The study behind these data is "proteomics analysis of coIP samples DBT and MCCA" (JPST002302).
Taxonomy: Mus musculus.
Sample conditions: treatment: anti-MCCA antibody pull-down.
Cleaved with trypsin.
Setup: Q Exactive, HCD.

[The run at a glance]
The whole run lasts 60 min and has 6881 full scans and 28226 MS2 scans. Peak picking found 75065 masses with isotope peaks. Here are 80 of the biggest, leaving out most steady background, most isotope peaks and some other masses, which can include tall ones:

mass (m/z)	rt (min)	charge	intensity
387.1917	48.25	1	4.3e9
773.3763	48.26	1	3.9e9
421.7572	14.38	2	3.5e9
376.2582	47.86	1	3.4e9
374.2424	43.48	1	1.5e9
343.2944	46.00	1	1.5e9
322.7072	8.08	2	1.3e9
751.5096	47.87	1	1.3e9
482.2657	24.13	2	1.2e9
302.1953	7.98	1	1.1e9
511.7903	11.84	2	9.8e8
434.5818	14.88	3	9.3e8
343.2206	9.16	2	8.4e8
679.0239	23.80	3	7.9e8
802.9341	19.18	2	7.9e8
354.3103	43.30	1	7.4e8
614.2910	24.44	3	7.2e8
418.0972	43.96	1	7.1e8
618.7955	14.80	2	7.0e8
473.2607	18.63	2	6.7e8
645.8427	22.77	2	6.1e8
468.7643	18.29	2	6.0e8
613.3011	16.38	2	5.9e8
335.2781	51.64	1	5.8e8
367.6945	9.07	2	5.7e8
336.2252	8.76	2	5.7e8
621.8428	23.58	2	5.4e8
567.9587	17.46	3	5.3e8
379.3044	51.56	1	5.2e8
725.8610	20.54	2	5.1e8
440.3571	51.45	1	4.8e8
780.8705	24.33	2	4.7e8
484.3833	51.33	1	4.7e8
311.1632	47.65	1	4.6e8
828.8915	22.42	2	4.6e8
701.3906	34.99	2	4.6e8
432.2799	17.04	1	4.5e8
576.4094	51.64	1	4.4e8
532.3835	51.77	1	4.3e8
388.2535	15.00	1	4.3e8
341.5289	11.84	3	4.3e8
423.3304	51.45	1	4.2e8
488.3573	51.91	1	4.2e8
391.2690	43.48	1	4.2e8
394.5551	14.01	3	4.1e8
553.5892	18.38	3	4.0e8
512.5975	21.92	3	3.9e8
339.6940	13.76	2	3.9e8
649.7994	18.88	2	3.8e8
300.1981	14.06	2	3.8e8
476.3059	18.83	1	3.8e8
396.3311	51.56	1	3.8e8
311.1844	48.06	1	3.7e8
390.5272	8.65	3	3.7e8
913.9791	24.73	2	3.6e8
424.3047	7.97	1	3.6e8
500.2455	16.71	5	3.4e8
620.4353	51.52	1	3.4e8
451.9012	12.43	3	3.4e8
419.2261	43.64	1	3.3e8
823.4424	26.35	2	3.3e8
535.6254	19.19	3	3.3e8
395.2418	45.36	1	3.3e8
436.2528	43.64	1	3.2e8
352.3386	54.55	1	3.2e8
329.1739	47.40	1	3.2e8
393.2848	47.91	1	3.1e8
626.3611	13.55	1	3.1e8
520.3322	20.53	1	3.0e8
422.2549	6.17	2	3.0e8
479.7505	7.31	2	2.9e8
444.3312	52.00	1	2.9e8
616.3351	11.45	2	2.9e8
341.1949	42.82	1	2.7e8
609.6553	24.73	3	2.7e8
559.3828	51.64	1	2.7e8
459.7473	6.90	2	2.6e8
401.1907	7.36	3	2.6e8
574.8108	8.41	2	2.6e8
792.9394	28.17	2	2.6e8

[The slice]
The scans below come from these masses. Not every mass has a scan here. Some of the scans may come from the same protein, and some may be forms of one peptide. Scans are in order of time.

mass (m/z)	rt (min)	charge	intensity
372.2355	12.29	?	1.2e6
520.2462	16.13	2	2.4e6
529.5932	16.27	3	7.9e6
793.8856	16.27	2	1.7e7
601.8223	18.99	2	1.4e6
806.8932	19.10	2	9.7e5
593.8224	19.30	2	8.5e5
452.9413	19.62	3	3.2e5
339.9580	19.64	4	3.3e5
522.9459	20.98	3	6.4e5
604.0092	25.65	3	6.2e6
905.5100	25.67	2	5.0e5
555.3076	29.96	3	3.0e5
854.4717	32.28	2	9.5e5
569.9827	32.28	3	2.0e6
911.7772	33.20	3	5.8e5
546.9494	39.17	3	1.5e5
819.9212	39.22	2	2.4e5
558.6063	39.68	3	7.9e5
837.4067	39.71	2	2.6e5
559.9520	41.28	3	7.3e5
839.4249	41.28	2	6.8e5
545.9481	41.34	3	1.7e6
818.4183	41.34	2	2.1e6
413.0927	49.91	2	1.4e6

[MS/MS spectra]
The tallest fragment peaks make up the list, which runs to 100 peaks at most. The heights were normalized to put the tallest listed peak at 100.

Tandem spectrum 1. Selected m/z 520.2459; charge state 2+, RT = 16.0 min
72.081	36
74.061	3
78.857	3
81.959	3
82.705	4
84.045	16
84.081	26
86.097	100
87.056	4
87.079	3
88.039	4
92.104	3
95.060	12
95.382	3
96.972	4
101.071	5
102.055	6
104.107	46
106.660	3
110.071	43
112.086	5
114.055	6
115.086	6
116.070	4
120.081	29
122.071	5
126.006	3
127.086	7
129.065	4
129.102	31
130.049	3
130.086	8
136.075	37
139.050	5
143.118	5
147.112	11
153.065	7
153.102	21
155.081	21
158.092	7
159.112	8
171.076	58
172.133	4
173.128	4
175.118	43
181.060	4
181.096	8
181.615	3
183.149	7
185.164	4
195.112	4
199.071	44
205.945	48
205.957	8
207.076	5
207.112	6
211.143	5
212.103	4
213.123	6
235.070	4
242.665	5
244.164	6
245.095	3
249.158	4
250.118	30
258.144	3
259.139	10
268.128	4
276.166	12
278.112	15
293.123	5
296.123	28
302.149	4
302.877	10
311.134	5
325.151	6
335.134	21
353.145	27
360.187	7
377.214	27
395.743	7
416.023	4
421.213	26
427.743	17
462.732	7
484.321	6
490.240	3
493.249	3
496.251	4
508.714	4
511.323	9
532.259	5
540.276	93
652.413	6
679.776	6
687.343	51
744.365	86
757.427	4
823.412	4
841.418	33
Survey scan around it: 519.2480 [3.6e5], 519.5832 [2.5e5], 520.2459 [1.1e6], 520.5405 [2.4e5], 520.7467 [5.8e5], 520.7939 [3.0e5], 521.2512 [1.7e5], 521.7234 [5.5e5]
Top candidate: (+26)-DGPGFYTTR
Match probability: 70%
Peak identities: 175.12 (y1+); 276.17 (y2+); 377.21 (y3+); 540.28 (y4+); 687.34 (y5+); 744.37 (y6+); 841.42 (y7+); 421.21 (y7++); 199.07 (b2+); 296.12 (b3+); 353.15 (b4+); 158.09 (y1-NH3+); 259.14 (y2-NH3+); 360.19 (y3-NH3+); 823.41 (y7-H2O+); 181.06 (b2-H2O+); 278.11 (b3-H2O+); 335.13 (b4-H2O+); 114.06 (a1+); 171.08 (a2+); 268.13 (a3+); 325.15 (a4+); 127.09 (int. GP-CO); 155.08 (int. GP); 212.10 (int. GPG); 302.15 (int. PGF); 74.06 (T immonium); 88.04 (D immonium); 112.09 (R-NH3 immonium); 120.08 (F immonium); 136.08 (Y immonium)

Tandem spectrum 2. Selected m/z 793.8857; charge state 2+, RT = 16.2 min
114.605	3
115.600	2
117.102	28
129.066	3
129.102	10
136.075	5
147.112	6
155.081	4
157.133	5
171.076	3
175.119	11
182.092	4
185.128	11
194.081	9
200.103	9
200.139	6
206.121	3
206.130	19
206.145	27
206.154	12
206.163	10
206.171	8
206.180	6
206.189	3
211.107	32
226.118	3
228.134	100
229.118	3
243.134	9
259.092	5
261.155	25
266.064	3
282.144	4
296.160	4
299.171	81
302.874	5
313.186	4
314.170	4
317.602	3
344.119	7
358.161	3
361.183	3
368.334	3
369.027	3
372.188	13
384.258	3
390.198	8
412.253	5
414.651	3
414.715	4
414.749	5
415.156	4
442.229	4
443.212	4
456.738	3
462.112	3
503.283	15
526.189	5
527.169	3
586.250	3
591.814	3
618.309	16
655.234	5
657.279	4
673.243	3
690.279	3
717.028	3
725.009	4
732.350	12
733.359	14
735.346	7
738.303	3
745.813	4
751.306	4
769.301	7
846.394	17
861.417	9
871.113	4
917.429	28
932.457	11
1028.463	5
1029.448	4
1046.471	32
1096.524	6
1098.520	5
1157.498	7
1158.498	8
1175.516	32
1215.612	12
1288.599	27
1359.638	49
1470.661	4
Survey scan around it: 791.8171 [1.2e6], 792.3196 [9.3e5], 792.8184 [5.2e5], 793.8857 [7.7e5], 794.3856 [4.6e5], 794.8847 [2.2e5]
Top candidate: VQALEEANNDLENK
Match probability: 99%
Peak identities: 147.11 (y1+); 261.16 (y2+); 390.20 (y3+); 503.28 (y4+); 618.31 (y5+); 732.35 (y6+); 846.39 (y7+); 917.43 (y8+); 1046.47 (y9+); 1175.52 (y10+); 1288.60 (y11+); 1359.64 (y12+); 228.13 (b2+); 299.17 (b3+); 412.25 (b4+); 129.10 (y1-H2O+); 372.19 (y3-H2O+); 1028.46 (y9-H2O+); 1029.45 (y9-NH3+); 1157.50 (y10-H2O+); 1158.50 (y10-NH3+); 1470.66 (y13-NH3+); 735.35 (y13-H2O++); 211.11 (b2-NH3+); 282.14 (b3-NH3+); 200.14 (a2+); 384.26 (a4+); 157.13 (int. AL-CO); 185.13 (int. AL); 200.10 (int. QA); 229.12 (int. DL); 243.13 (int. LE); 259.09 (int. EE); 296.16 (int. ALE-H2O); 313.19 (int. QAL); 314.17 (int. ALE); 344.12 (int. NND); 358.16 (int. DLE); 415.16 (int. ANND); 442.23 (int. QALE); 443.21 (int. ALEE)

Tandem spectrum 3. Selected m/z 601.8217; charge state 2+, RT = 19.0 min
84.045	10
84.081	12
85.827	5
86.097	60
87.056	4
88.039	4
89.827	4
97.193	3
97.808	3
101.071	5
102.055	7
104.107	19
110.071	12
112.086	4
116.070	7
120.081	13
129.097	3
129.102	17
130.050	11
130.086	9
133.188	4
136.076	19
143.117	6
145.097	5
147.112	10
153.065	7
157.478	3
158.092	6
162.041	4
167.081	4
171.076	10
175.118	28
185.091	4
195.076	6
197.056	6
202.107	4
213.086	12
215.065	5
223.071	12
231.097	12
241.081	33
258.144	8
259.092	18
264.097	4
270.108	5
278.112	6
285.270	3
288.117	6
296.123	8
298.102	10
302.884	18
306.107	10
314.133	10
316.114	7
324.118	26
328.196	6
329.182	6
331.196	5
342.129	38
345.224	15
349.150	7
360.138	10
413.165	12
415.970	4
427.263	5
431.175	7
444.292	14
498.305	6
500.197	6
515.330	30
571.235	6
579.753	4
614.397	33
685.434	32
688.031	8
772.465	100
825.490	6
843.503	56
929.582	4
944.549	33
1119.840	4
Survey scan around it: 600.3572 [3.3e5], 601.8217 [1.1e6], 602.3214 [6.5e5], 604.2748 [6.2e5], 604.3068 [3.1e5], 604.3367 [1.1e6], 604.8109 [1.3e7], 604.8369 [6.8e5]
Top candidate: (ac)-DTTASAVAVGLR
Match probability: 85%
Peak identities: 175.12 (y1+); 345.22 (y3+); 444.29 (y4+); 515.33 (y5+); 614.40 (y6+); 685.43 (y7+); 772.47 (y8+); 843.50 (y9+); 944.55 (y10+); 259.09 (b2+); 360.14 (b3+); 431.18 (b4+); 158.09 (y1-NH3+); 328.20 (y3-NH3+); 427.26 (y4-NH3+); 498.31 (y5-NH3+); 825.49 (y9-H2O+); 241.08 (b2-H2O+); 342.13 (b3-H2O+); 413.17 (b4-H2O+); 500.20 (b5-H2O+); 571.24 (b6-H2O+); 130.05 (a1+); 231.10 (a2+); 258.14 (int. SAV); 329.18 (int. ASAV); 86.10 (L/I immonium); 88.04 (D immonium); 112.09 (R-NH3 immonium)

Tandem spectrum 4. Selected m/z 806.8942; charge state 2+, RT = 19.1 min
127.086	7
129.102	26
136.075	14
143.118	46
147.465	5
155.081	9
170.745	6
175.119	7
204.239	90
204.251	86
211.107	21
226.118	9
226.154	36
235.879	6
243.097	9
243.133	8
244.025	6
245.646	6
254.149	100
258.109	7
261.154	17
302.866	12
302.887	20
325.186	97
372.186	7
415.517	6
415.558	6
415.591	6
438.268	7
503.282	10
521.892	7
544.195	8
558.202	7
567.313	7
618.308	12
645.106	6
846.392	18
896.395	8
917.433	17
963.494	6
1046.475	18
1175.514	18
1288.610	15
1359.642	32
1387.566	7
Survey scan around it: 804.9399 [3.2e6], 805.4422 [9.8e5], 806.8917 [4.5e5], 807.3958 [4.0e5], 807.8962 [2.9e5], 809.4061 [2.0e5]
Against scan 2, this peptide measures about 26.02 Da heavier. Shared peaks include scan 2's y4+, y5+, y7+, y8+, y9+, y10+, y11+ and y12+. Shifted by that mass: that scan's b2+ to 254.15, b3+ to 325.19, b4+ to 438.27.
Top candidate: (+26)-VQALEEANNDLENK
Match probability: 85%
Peak identities: 261.15 (y2+); 503.28 (y4+); 618.31 (y5+); 846.39 (y7+); 917.43 (y8+); 1046.48 (y9+); 1175.51 (y10+); 1288.61 (y11+); 1359.64 (y12+); 254.15 (b2+); 325.19 (b3+); 438.27 (b4+); 567.31 (b5+); 129.10 (y1-H2O+); 372.19 (y3-H2O+); 226.15 (a2+); 243.13 (int. LE)

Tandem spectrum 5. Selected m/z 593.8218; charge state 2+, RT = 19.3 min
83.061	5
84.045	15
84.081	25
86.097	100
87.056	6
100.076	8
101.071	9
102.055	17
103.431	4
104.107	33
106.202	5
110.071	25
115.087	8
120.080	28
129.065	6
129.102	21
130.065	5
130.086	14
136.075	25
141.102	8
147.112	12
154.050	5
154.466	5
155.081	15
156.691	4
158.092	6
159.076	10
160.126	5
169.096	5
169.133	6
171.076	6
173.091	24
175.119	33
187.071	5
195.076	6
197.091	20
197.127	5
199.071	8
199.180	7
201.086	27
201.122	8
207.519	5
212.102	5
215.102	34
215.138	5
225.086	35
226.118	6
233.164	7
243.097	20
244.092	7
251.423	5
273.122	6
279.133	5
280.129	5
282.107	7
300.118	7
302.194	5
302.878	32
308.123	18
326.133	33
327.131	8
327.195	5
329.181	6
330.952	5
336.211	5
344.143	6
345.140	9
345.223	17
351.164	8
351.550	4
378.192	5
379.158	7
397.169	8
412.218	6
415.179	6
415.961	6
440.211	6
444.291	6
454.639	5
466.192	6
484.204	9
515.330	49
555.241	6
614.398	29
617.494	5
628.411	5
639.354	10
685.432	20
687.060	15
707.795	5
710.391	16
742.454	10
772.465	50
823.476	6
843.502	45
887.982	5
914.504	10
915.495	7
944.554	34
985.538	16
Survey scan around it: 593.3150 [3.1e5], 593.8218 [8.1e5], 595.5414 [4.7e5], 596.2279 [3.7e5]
Relative to scan 3, this peptide measures about 16.00 Da lighter. The peaks in common include scan 3's y3+, y4+, y5+, y6+, y7+, y8+, y9+ and y10+. Shifted by that mass: that scan's b2+ to 243.10, b3+ to 344.14, b4+ to 415.18.
Top candidate: (+26)-DTTASAVAVGLR
Match probability: 85%
Peak identities: 175.12 (y1+); 345.22 (y3+); 444.29 (y4+); 515.33 (y5+); 614.40 (y6+); 685.43 (y7+); 772.47 (y8+); 843.50 (y9+); 944.55 (y10+); 243.10 (b2+); 344.14 (b3+); 415.18 (b4+); 158.09 (y1-NH3+); 225.09 (b2-H2O+); 326.13 (b3-H2O+); 397.17 (b4-H2O+); 484.20 (b5-H2O+); 555.24 (b6-H2O+); 215.10 (a2+); 155.08 (int. TA-H2O); 159.08 (int. AS); 173.09 (int. TA); 329.18 (int. ASAV); 86.10 (L/I immonium)

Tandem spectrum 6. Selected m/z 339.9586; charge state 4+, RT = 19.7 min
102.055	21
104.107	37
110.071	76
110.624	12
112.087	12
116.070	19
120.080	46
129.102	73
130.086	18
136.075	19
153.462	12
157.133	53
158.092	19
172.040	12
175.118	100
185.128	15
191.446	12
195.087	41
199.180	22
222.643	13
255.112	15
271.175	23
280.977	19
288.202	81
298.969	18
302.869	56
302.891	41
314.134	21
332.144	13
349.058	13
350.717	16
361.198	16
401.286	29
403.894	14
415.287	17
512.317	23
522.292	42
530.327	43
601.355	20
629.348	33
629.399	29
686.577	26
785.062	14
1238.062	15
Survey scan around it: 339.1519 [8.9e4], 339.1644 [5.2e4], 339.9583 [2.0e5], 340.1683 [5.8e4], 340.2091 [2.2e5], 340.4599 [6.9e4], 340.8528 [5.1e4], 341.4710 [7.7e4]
Top candidate: ALLHGHVVELLR
Match probability: 99%
Peak identities: 175.12 (y1+); 288.20 (y2+); 401.29 (y3+); 530.33 (y4+); 629.40 (y5+); 185.13 (b2+); 629.35 (b6+); 158.09 (y1-NH3+); 271.18 (y2-NH3+); 512.32 (y4-H2O+); 157.13 (a2+); 601.36 (a6+); 195.09 (int. HG); 332.14 (int. HGH); 102.06 (E immonium); 110.07 (H immonium); 112.09 (R-NH3 immonium)

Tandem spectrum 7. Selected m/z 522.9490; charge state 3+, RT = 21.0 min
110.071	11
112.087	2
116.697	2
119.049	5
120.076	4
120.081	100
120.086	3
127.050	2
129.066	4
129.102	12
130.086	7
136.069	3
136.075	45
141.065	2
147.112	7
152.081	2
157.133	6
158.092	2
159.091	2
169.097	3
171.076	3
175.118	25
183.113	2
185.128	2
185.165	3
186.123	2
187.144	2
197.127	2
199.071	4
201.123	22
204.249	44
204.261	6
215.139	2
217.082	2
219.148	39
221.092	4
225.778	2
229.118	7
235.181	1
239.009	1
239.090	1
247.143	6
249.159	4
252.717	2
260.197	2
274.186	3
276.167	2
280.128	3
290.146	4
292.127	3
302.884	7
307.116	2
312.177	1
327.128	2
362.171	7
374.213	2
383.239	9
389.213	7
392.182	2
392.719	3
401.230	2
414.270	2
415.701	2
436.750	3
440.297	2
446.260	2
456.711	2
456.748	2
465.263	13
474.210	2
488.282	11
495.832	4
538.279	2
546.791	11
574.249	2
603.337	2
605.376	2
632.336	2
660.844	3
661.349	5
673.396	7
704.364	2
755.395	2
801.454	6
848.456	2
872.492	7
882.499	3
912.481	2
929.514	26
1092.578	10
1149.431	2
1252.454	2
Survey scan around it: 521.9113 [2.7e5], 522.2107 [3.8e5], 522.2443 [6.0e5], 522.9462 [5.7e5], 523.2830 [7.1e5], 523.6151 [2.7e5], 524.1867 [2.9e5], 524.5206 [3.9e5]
Top candidate: FVDLYGAQK(cam)VVDR
Match probability: 90%
Peak identities: 175.12 (y1+); 290.15 (y2+); 389.21 (y3+); 488.28 (y4+); 673.40 (y5+); 801.45 (y6+); 401.23 (y6++); 872.49 (y7+); 436.75 (y7++); 929.51 (y8+); 465.26 (y8++); 1092.58 (y9+); 546.79 (y9++); 603.34 (y10++); 660.84 (y11++); 247.14 (b2+); 362.17 (b3+); 158.09 (y1-NH3+); 392.72 (y6-NH3++); 912.48 (y8-NH3+); 456.75 (y8-NH3++); 538.28 (y9-NH3++); 219.15 (a2+); 129.07 (int. GA); 201.12 (int. DL-CO); 221.09 (int. YG); 229.12 (int. DL); 292.13 (int. YGA); 392.18 (int. DLY); 112.09 (R-NH3 immonium); 120.08 (F immonium); 136.08 (Y immonium); 661.35 (y11++ isotope)

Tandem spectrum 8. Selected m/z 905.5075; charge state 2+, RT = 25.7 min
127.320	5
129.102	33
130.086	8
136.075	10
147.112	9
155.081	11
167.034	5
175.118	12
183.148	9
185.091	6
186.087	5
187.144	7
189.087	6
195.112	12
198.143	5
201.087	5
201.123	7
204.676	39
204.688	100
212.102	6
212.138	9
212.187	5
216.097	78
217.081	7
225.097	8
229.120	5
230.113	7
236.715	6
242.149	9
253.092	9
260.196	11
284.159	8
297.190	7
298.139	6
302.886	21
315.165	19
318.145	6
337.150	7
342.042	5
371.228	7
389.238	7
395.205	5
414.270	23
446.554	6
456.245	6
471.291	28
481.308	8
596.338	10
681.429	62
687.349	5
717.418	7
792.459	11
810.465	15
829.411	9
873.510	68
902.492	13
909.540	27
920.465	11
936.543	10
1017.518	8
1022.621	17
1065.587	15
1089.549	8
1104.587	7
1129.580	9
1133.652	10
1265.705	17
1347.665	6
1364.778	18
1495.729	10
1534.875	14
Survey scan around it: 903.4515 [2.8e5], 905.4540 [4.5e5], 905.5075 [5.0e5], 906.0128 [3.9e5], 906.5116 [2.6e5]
Top candidate: KM(ox)GLVDQLVEPLGPGIK
Match probability: 99%
Peak identities: 147.11 (y1+); 260.20 (y2+); 414.27 (y4+); 471.29 (y5+); 681.43 (y7+); 810.47 (y8+); 909.54 (y9+); 1022.62 (y10+); 1265.71 (y12+); 1364.78 (y13+); 1534.88 (y15+); 1129.58 (b10+); 129.10 (y1-H2O+); 130.09 (y1-NH3+); 792.46 (y8-H2O+); 1133.65 (y11-NH3+); 212.14 (b2-CH4SO+); 481.31 (b5-CH4SO+); 596.34 (b6-CH4SO+); 936.54 (b9-CH4SO+); 1065.59 (b10-CH4SO+); 873.51 (parent-CH4SO++); 212.10 (int. GPG); 318.15 (int. M(ox)GL); 456.25 (int. LVDQ)

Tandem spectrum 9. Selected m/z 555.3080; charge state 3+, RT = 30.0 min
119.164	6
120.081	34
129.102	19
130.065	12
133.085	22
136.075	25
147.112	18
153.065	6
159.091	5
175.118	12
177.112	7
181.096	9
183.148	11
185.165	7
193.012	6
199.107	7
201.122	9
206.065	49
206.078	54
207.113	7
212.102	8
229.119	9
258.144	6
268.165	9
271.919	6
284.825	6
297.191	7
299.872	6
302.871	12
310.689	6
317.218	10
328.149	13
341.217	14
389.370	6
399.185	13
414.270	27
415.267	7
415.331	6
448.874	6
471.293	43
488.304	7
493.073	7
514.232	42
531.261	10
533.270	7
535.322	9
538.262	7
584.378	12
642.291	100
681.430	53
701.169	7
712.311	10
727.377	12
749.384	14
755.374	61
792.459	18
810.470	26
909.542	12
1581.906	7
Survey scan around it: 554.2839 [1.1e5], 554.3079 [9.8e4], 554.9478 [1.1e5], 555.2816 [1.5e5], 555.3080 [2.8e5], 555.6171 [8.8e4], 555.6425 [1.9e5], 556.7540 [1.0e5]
Against scan 8, this peptide measures about 146.10 Da lighter. Shared peaks include that scan's y1+, y4+, y5+, y7+, y8+ and y9+.
Top candidate: M(ox)GLVD(-h2o)QLVEPLGPGIK
Match probability: 85%
Peak identities: 147.11 (y1+); 317.22 (y3+); 414.27 (y4+); 471.29 (y5+); 584.38 (y6+); 681.43 (y7+); 341.22 (y7++); 810.47 (y8+); 909.54 (y9+); 514.23 (b5+); 642.29 (b6+); 755.37 (b7+); 129.10 (y1-H2O+); 792.46 (y8-H2O+); 727.38 (a7+); 201.12 (int. VE-CO); 212.10 (int. GPG); 229.12 (int. VE); 268.17 (int. PLG); 535.32 (int. PLGPGI)

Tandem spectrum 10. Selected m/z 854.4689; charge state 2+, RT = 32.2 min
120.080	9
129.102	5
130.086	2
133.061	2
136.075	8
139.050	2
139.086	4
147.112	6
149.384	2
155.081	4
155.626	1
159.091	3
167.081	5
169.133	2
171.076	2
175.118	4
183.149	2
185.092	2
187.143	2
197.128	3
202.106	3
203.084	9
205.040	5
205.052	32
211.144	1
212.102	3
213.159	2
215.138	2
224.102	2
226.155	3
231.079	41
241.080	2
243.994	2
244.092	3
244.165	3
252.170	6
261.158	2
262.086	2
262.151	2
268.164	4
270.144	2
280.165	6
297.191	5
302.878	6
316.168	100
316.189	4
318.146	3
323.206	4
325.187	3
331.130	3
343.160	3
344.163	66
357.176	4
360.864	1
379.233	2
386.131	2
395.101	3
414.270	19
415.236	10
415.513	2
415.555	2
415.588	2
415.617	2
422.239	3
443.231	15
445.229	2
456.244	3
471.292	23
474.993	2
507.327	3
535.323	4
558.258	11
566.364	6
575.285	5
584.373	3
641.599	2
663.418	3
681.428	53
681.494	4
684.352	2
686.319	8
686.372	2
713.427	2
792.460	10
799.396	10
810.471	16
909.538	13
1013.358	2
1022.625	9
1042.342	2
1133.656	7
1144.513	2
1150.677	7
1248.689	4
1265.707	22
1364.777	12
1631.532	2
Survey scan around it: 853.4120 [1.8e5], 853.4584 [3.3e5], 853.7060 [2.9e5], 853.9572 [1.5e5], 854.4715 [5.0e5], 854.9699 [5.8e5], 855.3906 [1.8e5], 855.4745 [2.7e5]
Against scan 9, this peptide measures about 44.02 Da heavier. Recurring here: scan 9's y1+, y4+, y5+, y6+, y7+, y8+ and y9+. Shifted by that mass: that scan's b5+ to 558.26, b6+ to 686.32, b7+ to 799.40.
Top candidate: (+26)-M(ox)GLVDQLVEPLGPGIK
Match probability: 90%
Peak identities: 147.11 (y1+); 414.27 (y4+); 471.29 (y5+); 584.37 (y6+); 681.43 (y7+); 810.47 (y8+); 909.54 (y9+); 1022.63 (y10+); 1150.68 (y11+); 1265.71 (y12+); 1364.78 (y13+); 231.08 (b2+); 344.16 (b3+); 443.23 (b4+); 558.26 (b5+); 686.32 (b6+); 799.40 (b7+); 129.10 (y1-H2O+); 130.09 (y1-NH3+); 792.46 (y8-H2O+); 1133.66 (y11-NH3+); 1248.69 (y12-NH3+); 167.08 (b2-CH4SO+); 280.17 (b3-CH4SO+); 379.23 (b4-CH4SO+); 203.08 (a2+); 316.17 (a3+); 415.24 (a4+); 155.08 (int. GP); 183.15 (int. PL-CO); 211.14 (int. PL); 212.10 (int. GPG); 213.16 (int. LV); 244.09 (int. DQ); 268.16 (int. PLG); 325.19 (int. LGPG); 343.16 (int. VDQ); 357.18 (int. DQL); 422.24 (int. PLGPG); 456.24 (int. LVDQ); 535.32 (int. PLGPGI)

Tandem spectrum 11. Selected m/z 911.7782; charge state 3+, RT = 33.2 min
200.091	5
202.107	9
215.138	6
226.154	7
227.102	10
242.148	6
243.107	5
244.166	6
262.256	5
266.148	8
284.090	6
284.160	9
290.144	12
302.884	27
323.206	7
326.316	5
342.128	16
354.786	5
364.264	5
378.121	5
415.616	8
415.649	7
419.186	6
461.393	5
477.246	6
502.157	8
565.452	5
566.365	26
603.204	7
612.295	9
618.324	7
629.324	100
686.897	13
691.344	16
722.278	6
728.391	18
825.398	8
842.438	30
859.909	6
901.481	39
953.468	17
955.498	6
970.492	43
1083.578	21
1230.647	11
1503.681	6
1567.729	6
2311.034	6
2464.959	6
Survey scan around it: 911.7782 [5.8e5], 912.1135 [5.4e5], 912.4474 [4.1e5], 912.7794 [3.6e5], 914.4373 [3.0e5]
Top candidate: (+26)-EKPYFPIPEDC(cam)TFIQNVPLEDR
Match probability: 85%
Peak identities: 290.14 (y2+); 419.19 (y3+); 629.32 (y5+); 728.39 (y6+); 842.44 (y7+); 970.49 (y8+); 1083.58 (y9+); 1230.65 (y10+); 284.16 (b2+); 691.34 (b5+); 901.48 (b7+); 1503.68 (b12+); 612.30 (y5-NH3+); 953.47 (y8-NH3+); 266.15 (b2-H2O+); 226.15 (int. KP); 227.10 (int. PE); 242.15 (int. IQ); 243.11 (int. QN); 342.13 (int. PED); 502.16 (int. PEDC(cam)); 603.20 (int. PEDC(cam)T); 618.32 (int. PYFPI)

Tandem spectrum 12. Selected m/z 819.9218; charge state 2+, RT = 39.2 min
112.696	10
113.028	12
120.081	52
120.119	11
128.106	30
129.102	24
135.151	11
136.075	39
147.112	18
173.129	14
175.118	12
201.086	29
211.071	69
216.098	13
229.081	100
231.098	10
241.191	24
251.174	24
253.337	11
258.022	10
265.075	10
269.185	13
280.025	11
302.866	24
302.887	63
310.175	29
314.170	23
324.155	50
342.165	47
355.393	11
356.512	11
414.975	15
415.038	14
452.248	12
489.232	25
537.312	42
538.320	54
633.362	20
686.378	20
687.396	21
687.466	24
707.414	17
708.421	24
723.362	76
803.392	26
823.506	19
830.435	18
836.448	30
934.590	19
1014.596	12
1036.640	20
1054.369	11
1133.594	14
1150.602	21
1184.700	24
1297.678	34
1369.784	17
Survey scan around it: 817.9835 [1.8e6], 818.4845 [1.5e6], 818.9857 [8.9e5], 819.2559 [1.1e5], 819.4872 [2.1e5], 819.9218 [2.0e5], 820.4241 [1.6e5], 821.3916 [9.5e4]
Top candidate: (+26)-DSIFSNLIGQLDYK
Match probability: 85%
Peak identities: 147.11 (y1+); 310.18 (y2+); 723.36 (y6+); 836.45 (y7+); 1150.60 (y10+); 1297.68 (y11+); 229.08 (b2+); 342.17 (b3+); 489.23 (b4+); 803.39 (b7+); 129.10 (y1-H2O+); 211.07 (b2-H2O+); 324.16 (b3-H2O+); 201.09 (a2+); 314.17 (a3+); 120.08 (F immonium); 136.08 (Y immonium)

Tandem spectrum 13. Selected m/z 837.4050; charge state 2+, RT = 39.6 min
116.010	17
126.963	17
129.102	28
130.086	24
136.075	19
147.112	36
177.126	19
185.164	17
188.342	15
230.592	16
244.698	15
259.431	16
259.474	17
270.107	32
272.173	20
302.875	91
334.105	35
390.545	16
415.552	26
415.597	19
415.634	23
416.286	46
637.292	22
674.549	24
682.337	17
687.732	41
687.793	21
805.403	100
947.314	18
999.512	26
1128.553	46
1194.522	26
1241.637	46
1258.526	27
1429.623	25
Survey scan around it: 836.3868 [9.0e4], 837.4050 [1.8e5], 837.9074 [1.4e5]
Top candidate: ADM(ox)VIEAVFEDLGVK, carrying a sodium ion in place of a proton (+21.982 Da) at an undetermined site
Match probability: 90%
Peak identities: 147.11 (y1+); 416.29 (y4+); 682.34 (y6+); 999.51 (y9+); 1128.55 (y10+); 1241.64 (y11+); 334.11 (b3+); 1258.53 (b11+); 129.10 (y1-H2O+); 130.09 (y1-NH3+); 270.11 (b3-CH4SO+); 1194.52 (b11-CH4SO+); 805.40 (parent-CH4SO++)

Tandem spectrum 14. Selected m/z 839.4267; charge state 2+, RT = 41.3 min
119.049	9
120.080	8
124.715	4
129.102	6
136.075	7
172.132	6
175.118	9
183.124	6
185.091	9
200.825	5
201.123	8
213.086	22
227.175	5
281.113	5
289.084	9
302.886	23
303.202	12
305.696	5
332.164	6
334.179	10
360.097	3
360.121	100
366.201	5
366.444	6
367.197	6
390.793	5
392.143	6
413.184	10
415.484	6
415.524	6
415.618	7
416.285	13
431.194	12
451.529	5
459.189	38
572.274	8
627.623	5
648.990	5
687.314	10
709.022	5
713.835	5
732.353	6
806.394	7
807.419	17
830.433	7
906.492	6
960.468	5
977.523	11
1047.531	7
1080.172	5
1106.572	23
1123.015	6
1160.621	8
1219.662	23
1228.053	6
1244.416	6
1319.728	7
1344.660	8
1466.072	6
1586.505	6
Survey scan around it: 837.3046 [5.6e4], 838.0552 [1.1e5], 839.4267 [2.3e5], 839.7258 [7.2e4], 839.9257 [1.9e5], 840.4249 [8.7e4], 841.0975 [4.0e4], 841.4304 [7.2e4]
Top candidate: (+26)-ADM(ox)VIEAVFEDLGVK
Match probability: 90%
Peak identities: 303.20 (y3+); 416.29 (y4+); 807.42 (y7+); 906.49 (y8+); 977.52 (y9+); 1106.57 (y10+); 1219.66 (y11+); 213.09 (b2+); 360.12 (b3+); 459.19 (b4+); 572.27 (b5+); 129.10 (y1-H2O+); 185.09 (a2+); 431.19 (a4+); 392.14 (int. FED); 120.08 (F immonium)

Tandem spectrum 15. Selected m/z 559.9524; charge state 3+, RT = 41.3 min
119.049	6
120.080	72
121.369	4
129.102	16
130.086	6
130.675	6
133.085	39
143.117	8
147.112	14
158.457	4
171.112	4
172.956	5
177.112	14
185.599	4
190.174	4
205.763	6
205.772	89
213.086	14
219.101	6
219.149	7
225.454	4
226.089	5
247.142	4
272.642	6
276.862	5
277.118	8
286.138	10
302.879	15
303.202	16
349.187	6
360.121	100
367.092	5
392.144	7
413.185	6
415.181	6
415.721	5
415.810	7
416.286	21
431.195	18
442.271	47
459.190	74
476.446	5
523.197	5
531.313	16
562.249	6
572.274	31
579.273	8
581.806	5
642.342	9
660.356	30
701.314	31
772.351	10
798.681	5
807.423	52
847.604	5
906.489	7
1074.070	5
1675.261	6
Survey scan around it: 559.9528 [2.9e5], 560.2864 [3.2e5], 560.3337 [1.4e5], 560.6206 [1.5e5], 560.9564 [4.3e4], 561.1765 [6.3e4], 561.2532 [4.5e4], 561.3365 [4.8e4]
Same neutral mass as scan 14, in a different charge state and at about the same time. Recurring here: scan 14's b2+, b3+, b4+, b5+, y3+, y4+, y7+ and y8+.
Top candidate: (+26)-ADM(ox)VIEAVFEDLGVK
Match probability: 90%
Peak identities: 147.11 (y1+); 303.20 (y3+); 416.29 (y4+); 531.31 (y5+); 660.36 (y6+); 807.42 (y7+); 906.49 (y8+); 213.09 (b2+); 360.12 (b3+); 459.19 (b4+); 572.27 (b5+); 701.31 (b6+); 772.35 (b7+); 129.10 (y1-H2O+); 130.09 (y1-NH3+); 642.34 (y6-H2O+); 431.20 (a4+); 143.12 (int. AV-CO); 171.11 (int. AV); 219.15 (int. VF-CO); 247.14 (int. VF); 277.12 (int. FE); 286.14 (int. DLG); 392.14 (int. FED); 415.18 (int. EDLG); 120.08 (F immonium)

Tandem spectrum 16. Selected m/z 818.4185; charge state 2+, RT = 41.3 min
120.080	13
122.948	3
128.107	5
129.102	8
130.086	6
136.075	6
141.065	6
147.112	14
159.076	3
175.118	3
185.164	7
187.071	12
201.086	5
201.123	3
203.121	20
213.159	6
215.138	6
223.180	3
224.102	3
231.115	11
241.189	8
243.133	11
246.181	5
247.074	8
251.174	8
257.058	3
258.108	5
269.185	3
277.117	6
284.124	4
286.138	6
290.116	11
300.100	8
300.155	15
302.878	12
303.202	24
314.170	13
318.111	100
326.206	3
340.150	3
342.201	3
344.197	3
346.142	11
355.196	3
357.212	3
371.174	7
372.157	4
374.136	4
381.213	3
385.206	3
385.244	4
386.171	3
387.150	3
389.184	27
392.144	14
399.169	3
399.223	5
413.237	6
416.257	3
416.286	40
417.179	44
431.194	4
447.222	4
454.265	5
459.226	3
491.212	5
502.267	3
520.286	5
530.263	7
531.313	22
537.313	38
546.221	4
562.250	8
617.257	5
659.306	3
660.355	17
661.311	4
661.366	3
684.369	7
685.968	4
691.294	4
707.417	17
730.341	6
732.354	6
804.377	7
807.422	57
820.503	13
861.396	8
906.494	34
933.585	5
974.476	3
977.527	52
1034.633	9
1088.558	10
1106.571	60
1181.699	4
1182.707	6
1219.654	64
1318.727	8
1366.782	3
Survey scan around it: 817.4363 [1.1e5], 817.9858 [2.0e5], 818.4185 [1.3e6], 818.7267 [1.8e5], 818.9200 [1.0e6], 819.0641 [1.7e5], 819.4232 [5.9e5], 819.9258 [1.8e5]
Compared with scan 15, this peptide measures about 42.01 Da lighter. The peaks in common include that scan's y1+, y3+, y4+, y5+, y6+, y7+ and y8+. Shifted by that mass: scan 15's b3+ to 318.11, b4+ to 417.18, b5+ to 530.26, b6+ to 659.31, b7+ to 730.34.
Top candidate: ADMVIEAVFEDLGVK
Match probability: 99%
Peak identities: 147.11 (y1+); 246.18 (y2+); 303.20 (y3+); 416.29 (y4+); 531.31 (y5+); 660.36 (y6+); 807.42 (y7+); 906.49 (y8+); 977.53 (y9+); 1106.57 (y10+); 1219.65 (y11+); 1318.73 (y12+); 187.07 (b2+); 318.11 (b3+); 417.18 (b4+); 530.26 (b5+); 659.31 (b6+); 730.34 (b7+); 129.10 (y1-H2O+); 130.09 (y1-NH3+); 1088.56 (y10-H2O+); 300.10 (b3-H2O+); 399.17 (b4-H2O+); 159.08 (a2+); 290.12 (a3+); 389.18 (a4+); 502.27 (a5+); 185.16 (int. VI-CO); 201.09 (int. EA); 203.12 (int. MV-CO); 213.16 (int. VI); 215.14 (int. IE-CO); 231.12 (int. MV); 243.13 (int. IE); 247.07 (int. DM); 277.12 (int. FE); 286.14 (int. DLG); 300.16 (int. EAV); 314.17 (int. IEA); 342.20 (int. VIE); 344.20 (int. MVI); 346.14 (int. DMV); 374.14 (int. FED-H2O); 385.21 (int. DLGV); 392.14 (int. FED); 413.24 (int. VIEA); 447.22 (int. EAVF); 459.23 (int. DMVI); 491.21 (int. VFED); 120.08 (F immonium)

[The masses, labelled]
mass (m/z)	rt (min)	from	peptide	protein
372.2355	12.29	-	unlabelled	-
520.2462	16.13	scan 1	(+26)-DGPGFYTTR (uncertain)	Hadha, if the peptide is right
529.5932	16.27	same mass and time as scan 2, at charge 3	VQALEEANNDLENK	KRT9 of Homo sapiens (or a close relative), a contaminant
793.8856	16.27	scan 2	VQALEEANNDLENK	KRT9 of Homo sapiens (or a close relative), a contaminant
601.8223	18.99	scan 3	(ac)-DTTASAVAVGLR	Hadha
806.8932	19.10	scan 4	(+26)-VQALEEANNDLENK	KRT9 of Homo sapiens (or a close relative), a contaminant
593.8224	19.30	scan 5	(+26)-DTTASAVAVGLR	Hadha
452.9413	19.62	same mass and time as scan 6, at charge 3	ALLHGHVVELLR	Gpam
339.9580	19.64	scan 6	ALLHGHVVELLR	Gpam
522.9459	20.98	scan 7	FVDLYGAQK(cam)VVDR	Hadha
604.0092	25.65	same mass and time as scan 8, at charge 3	KM(ox)GLVDQLVEPLGPGIK	Hadha
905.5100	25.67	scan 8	KM(ox)GLVDQLVEPLGPGIK	Hadha
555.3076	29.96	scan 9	M(ox)GLVD(-h2o)QLVEPLGPGIK	Hadha
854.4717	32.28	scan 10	(+26)-M(ox)GLVDQLVEPLGPGIK	Hadha
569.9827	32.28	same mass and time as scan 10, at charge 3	(+26)-M(ox)GLVDQLVEPLGPGIK	Hadha
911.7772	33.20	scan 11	(+26)-EKPYFPIPEDC(cam)TFIQNVPLEDR	Hnrnpu
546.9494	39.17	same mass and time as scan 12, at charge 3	(+26)-DSIFSNLIGQLDYK	Hadha
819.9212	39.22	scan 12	(+26)-DSIFSNLIGQLDYK	Hadha
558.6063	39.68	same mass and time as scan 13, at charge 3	ADM(ox)VIEAVFEDLGVK, carrying a sodium ion in place of a proton (+21.982 Da) at an undetermined site	Hadha
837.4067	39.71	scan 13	ADM(ox)VIEAVFEDLGVK + a sodium ion in place of a proton (+21.982 Da) (site open)	Hadha
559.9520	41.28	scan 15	(+26)-ADM(ox)VIEAVFEDLGVK	Hadha
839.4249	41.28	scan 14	(+26)-ADM(ox)VIEAVFEDLGVK	Hadha
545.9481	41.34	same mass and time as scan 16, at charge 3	ADMVIEAVFEDLGVK	Hadha
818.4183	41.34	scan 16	ADMVIEAVFEDLGVK	Hadha
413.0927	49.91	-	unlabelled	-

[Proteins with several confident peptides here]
- Scans 3, 5, 7, 8, 9, 10, 12, 13, 14, 15 and 16: 6 peptides of Trifunctional enzyme subunit alpha, mitochondrial (Hadha, Q8BMS1). These scans cover residues 214-230, 423-436, 441-455, 520-531 and 720-732 of its 763 residues. Scan 1 may belong here too.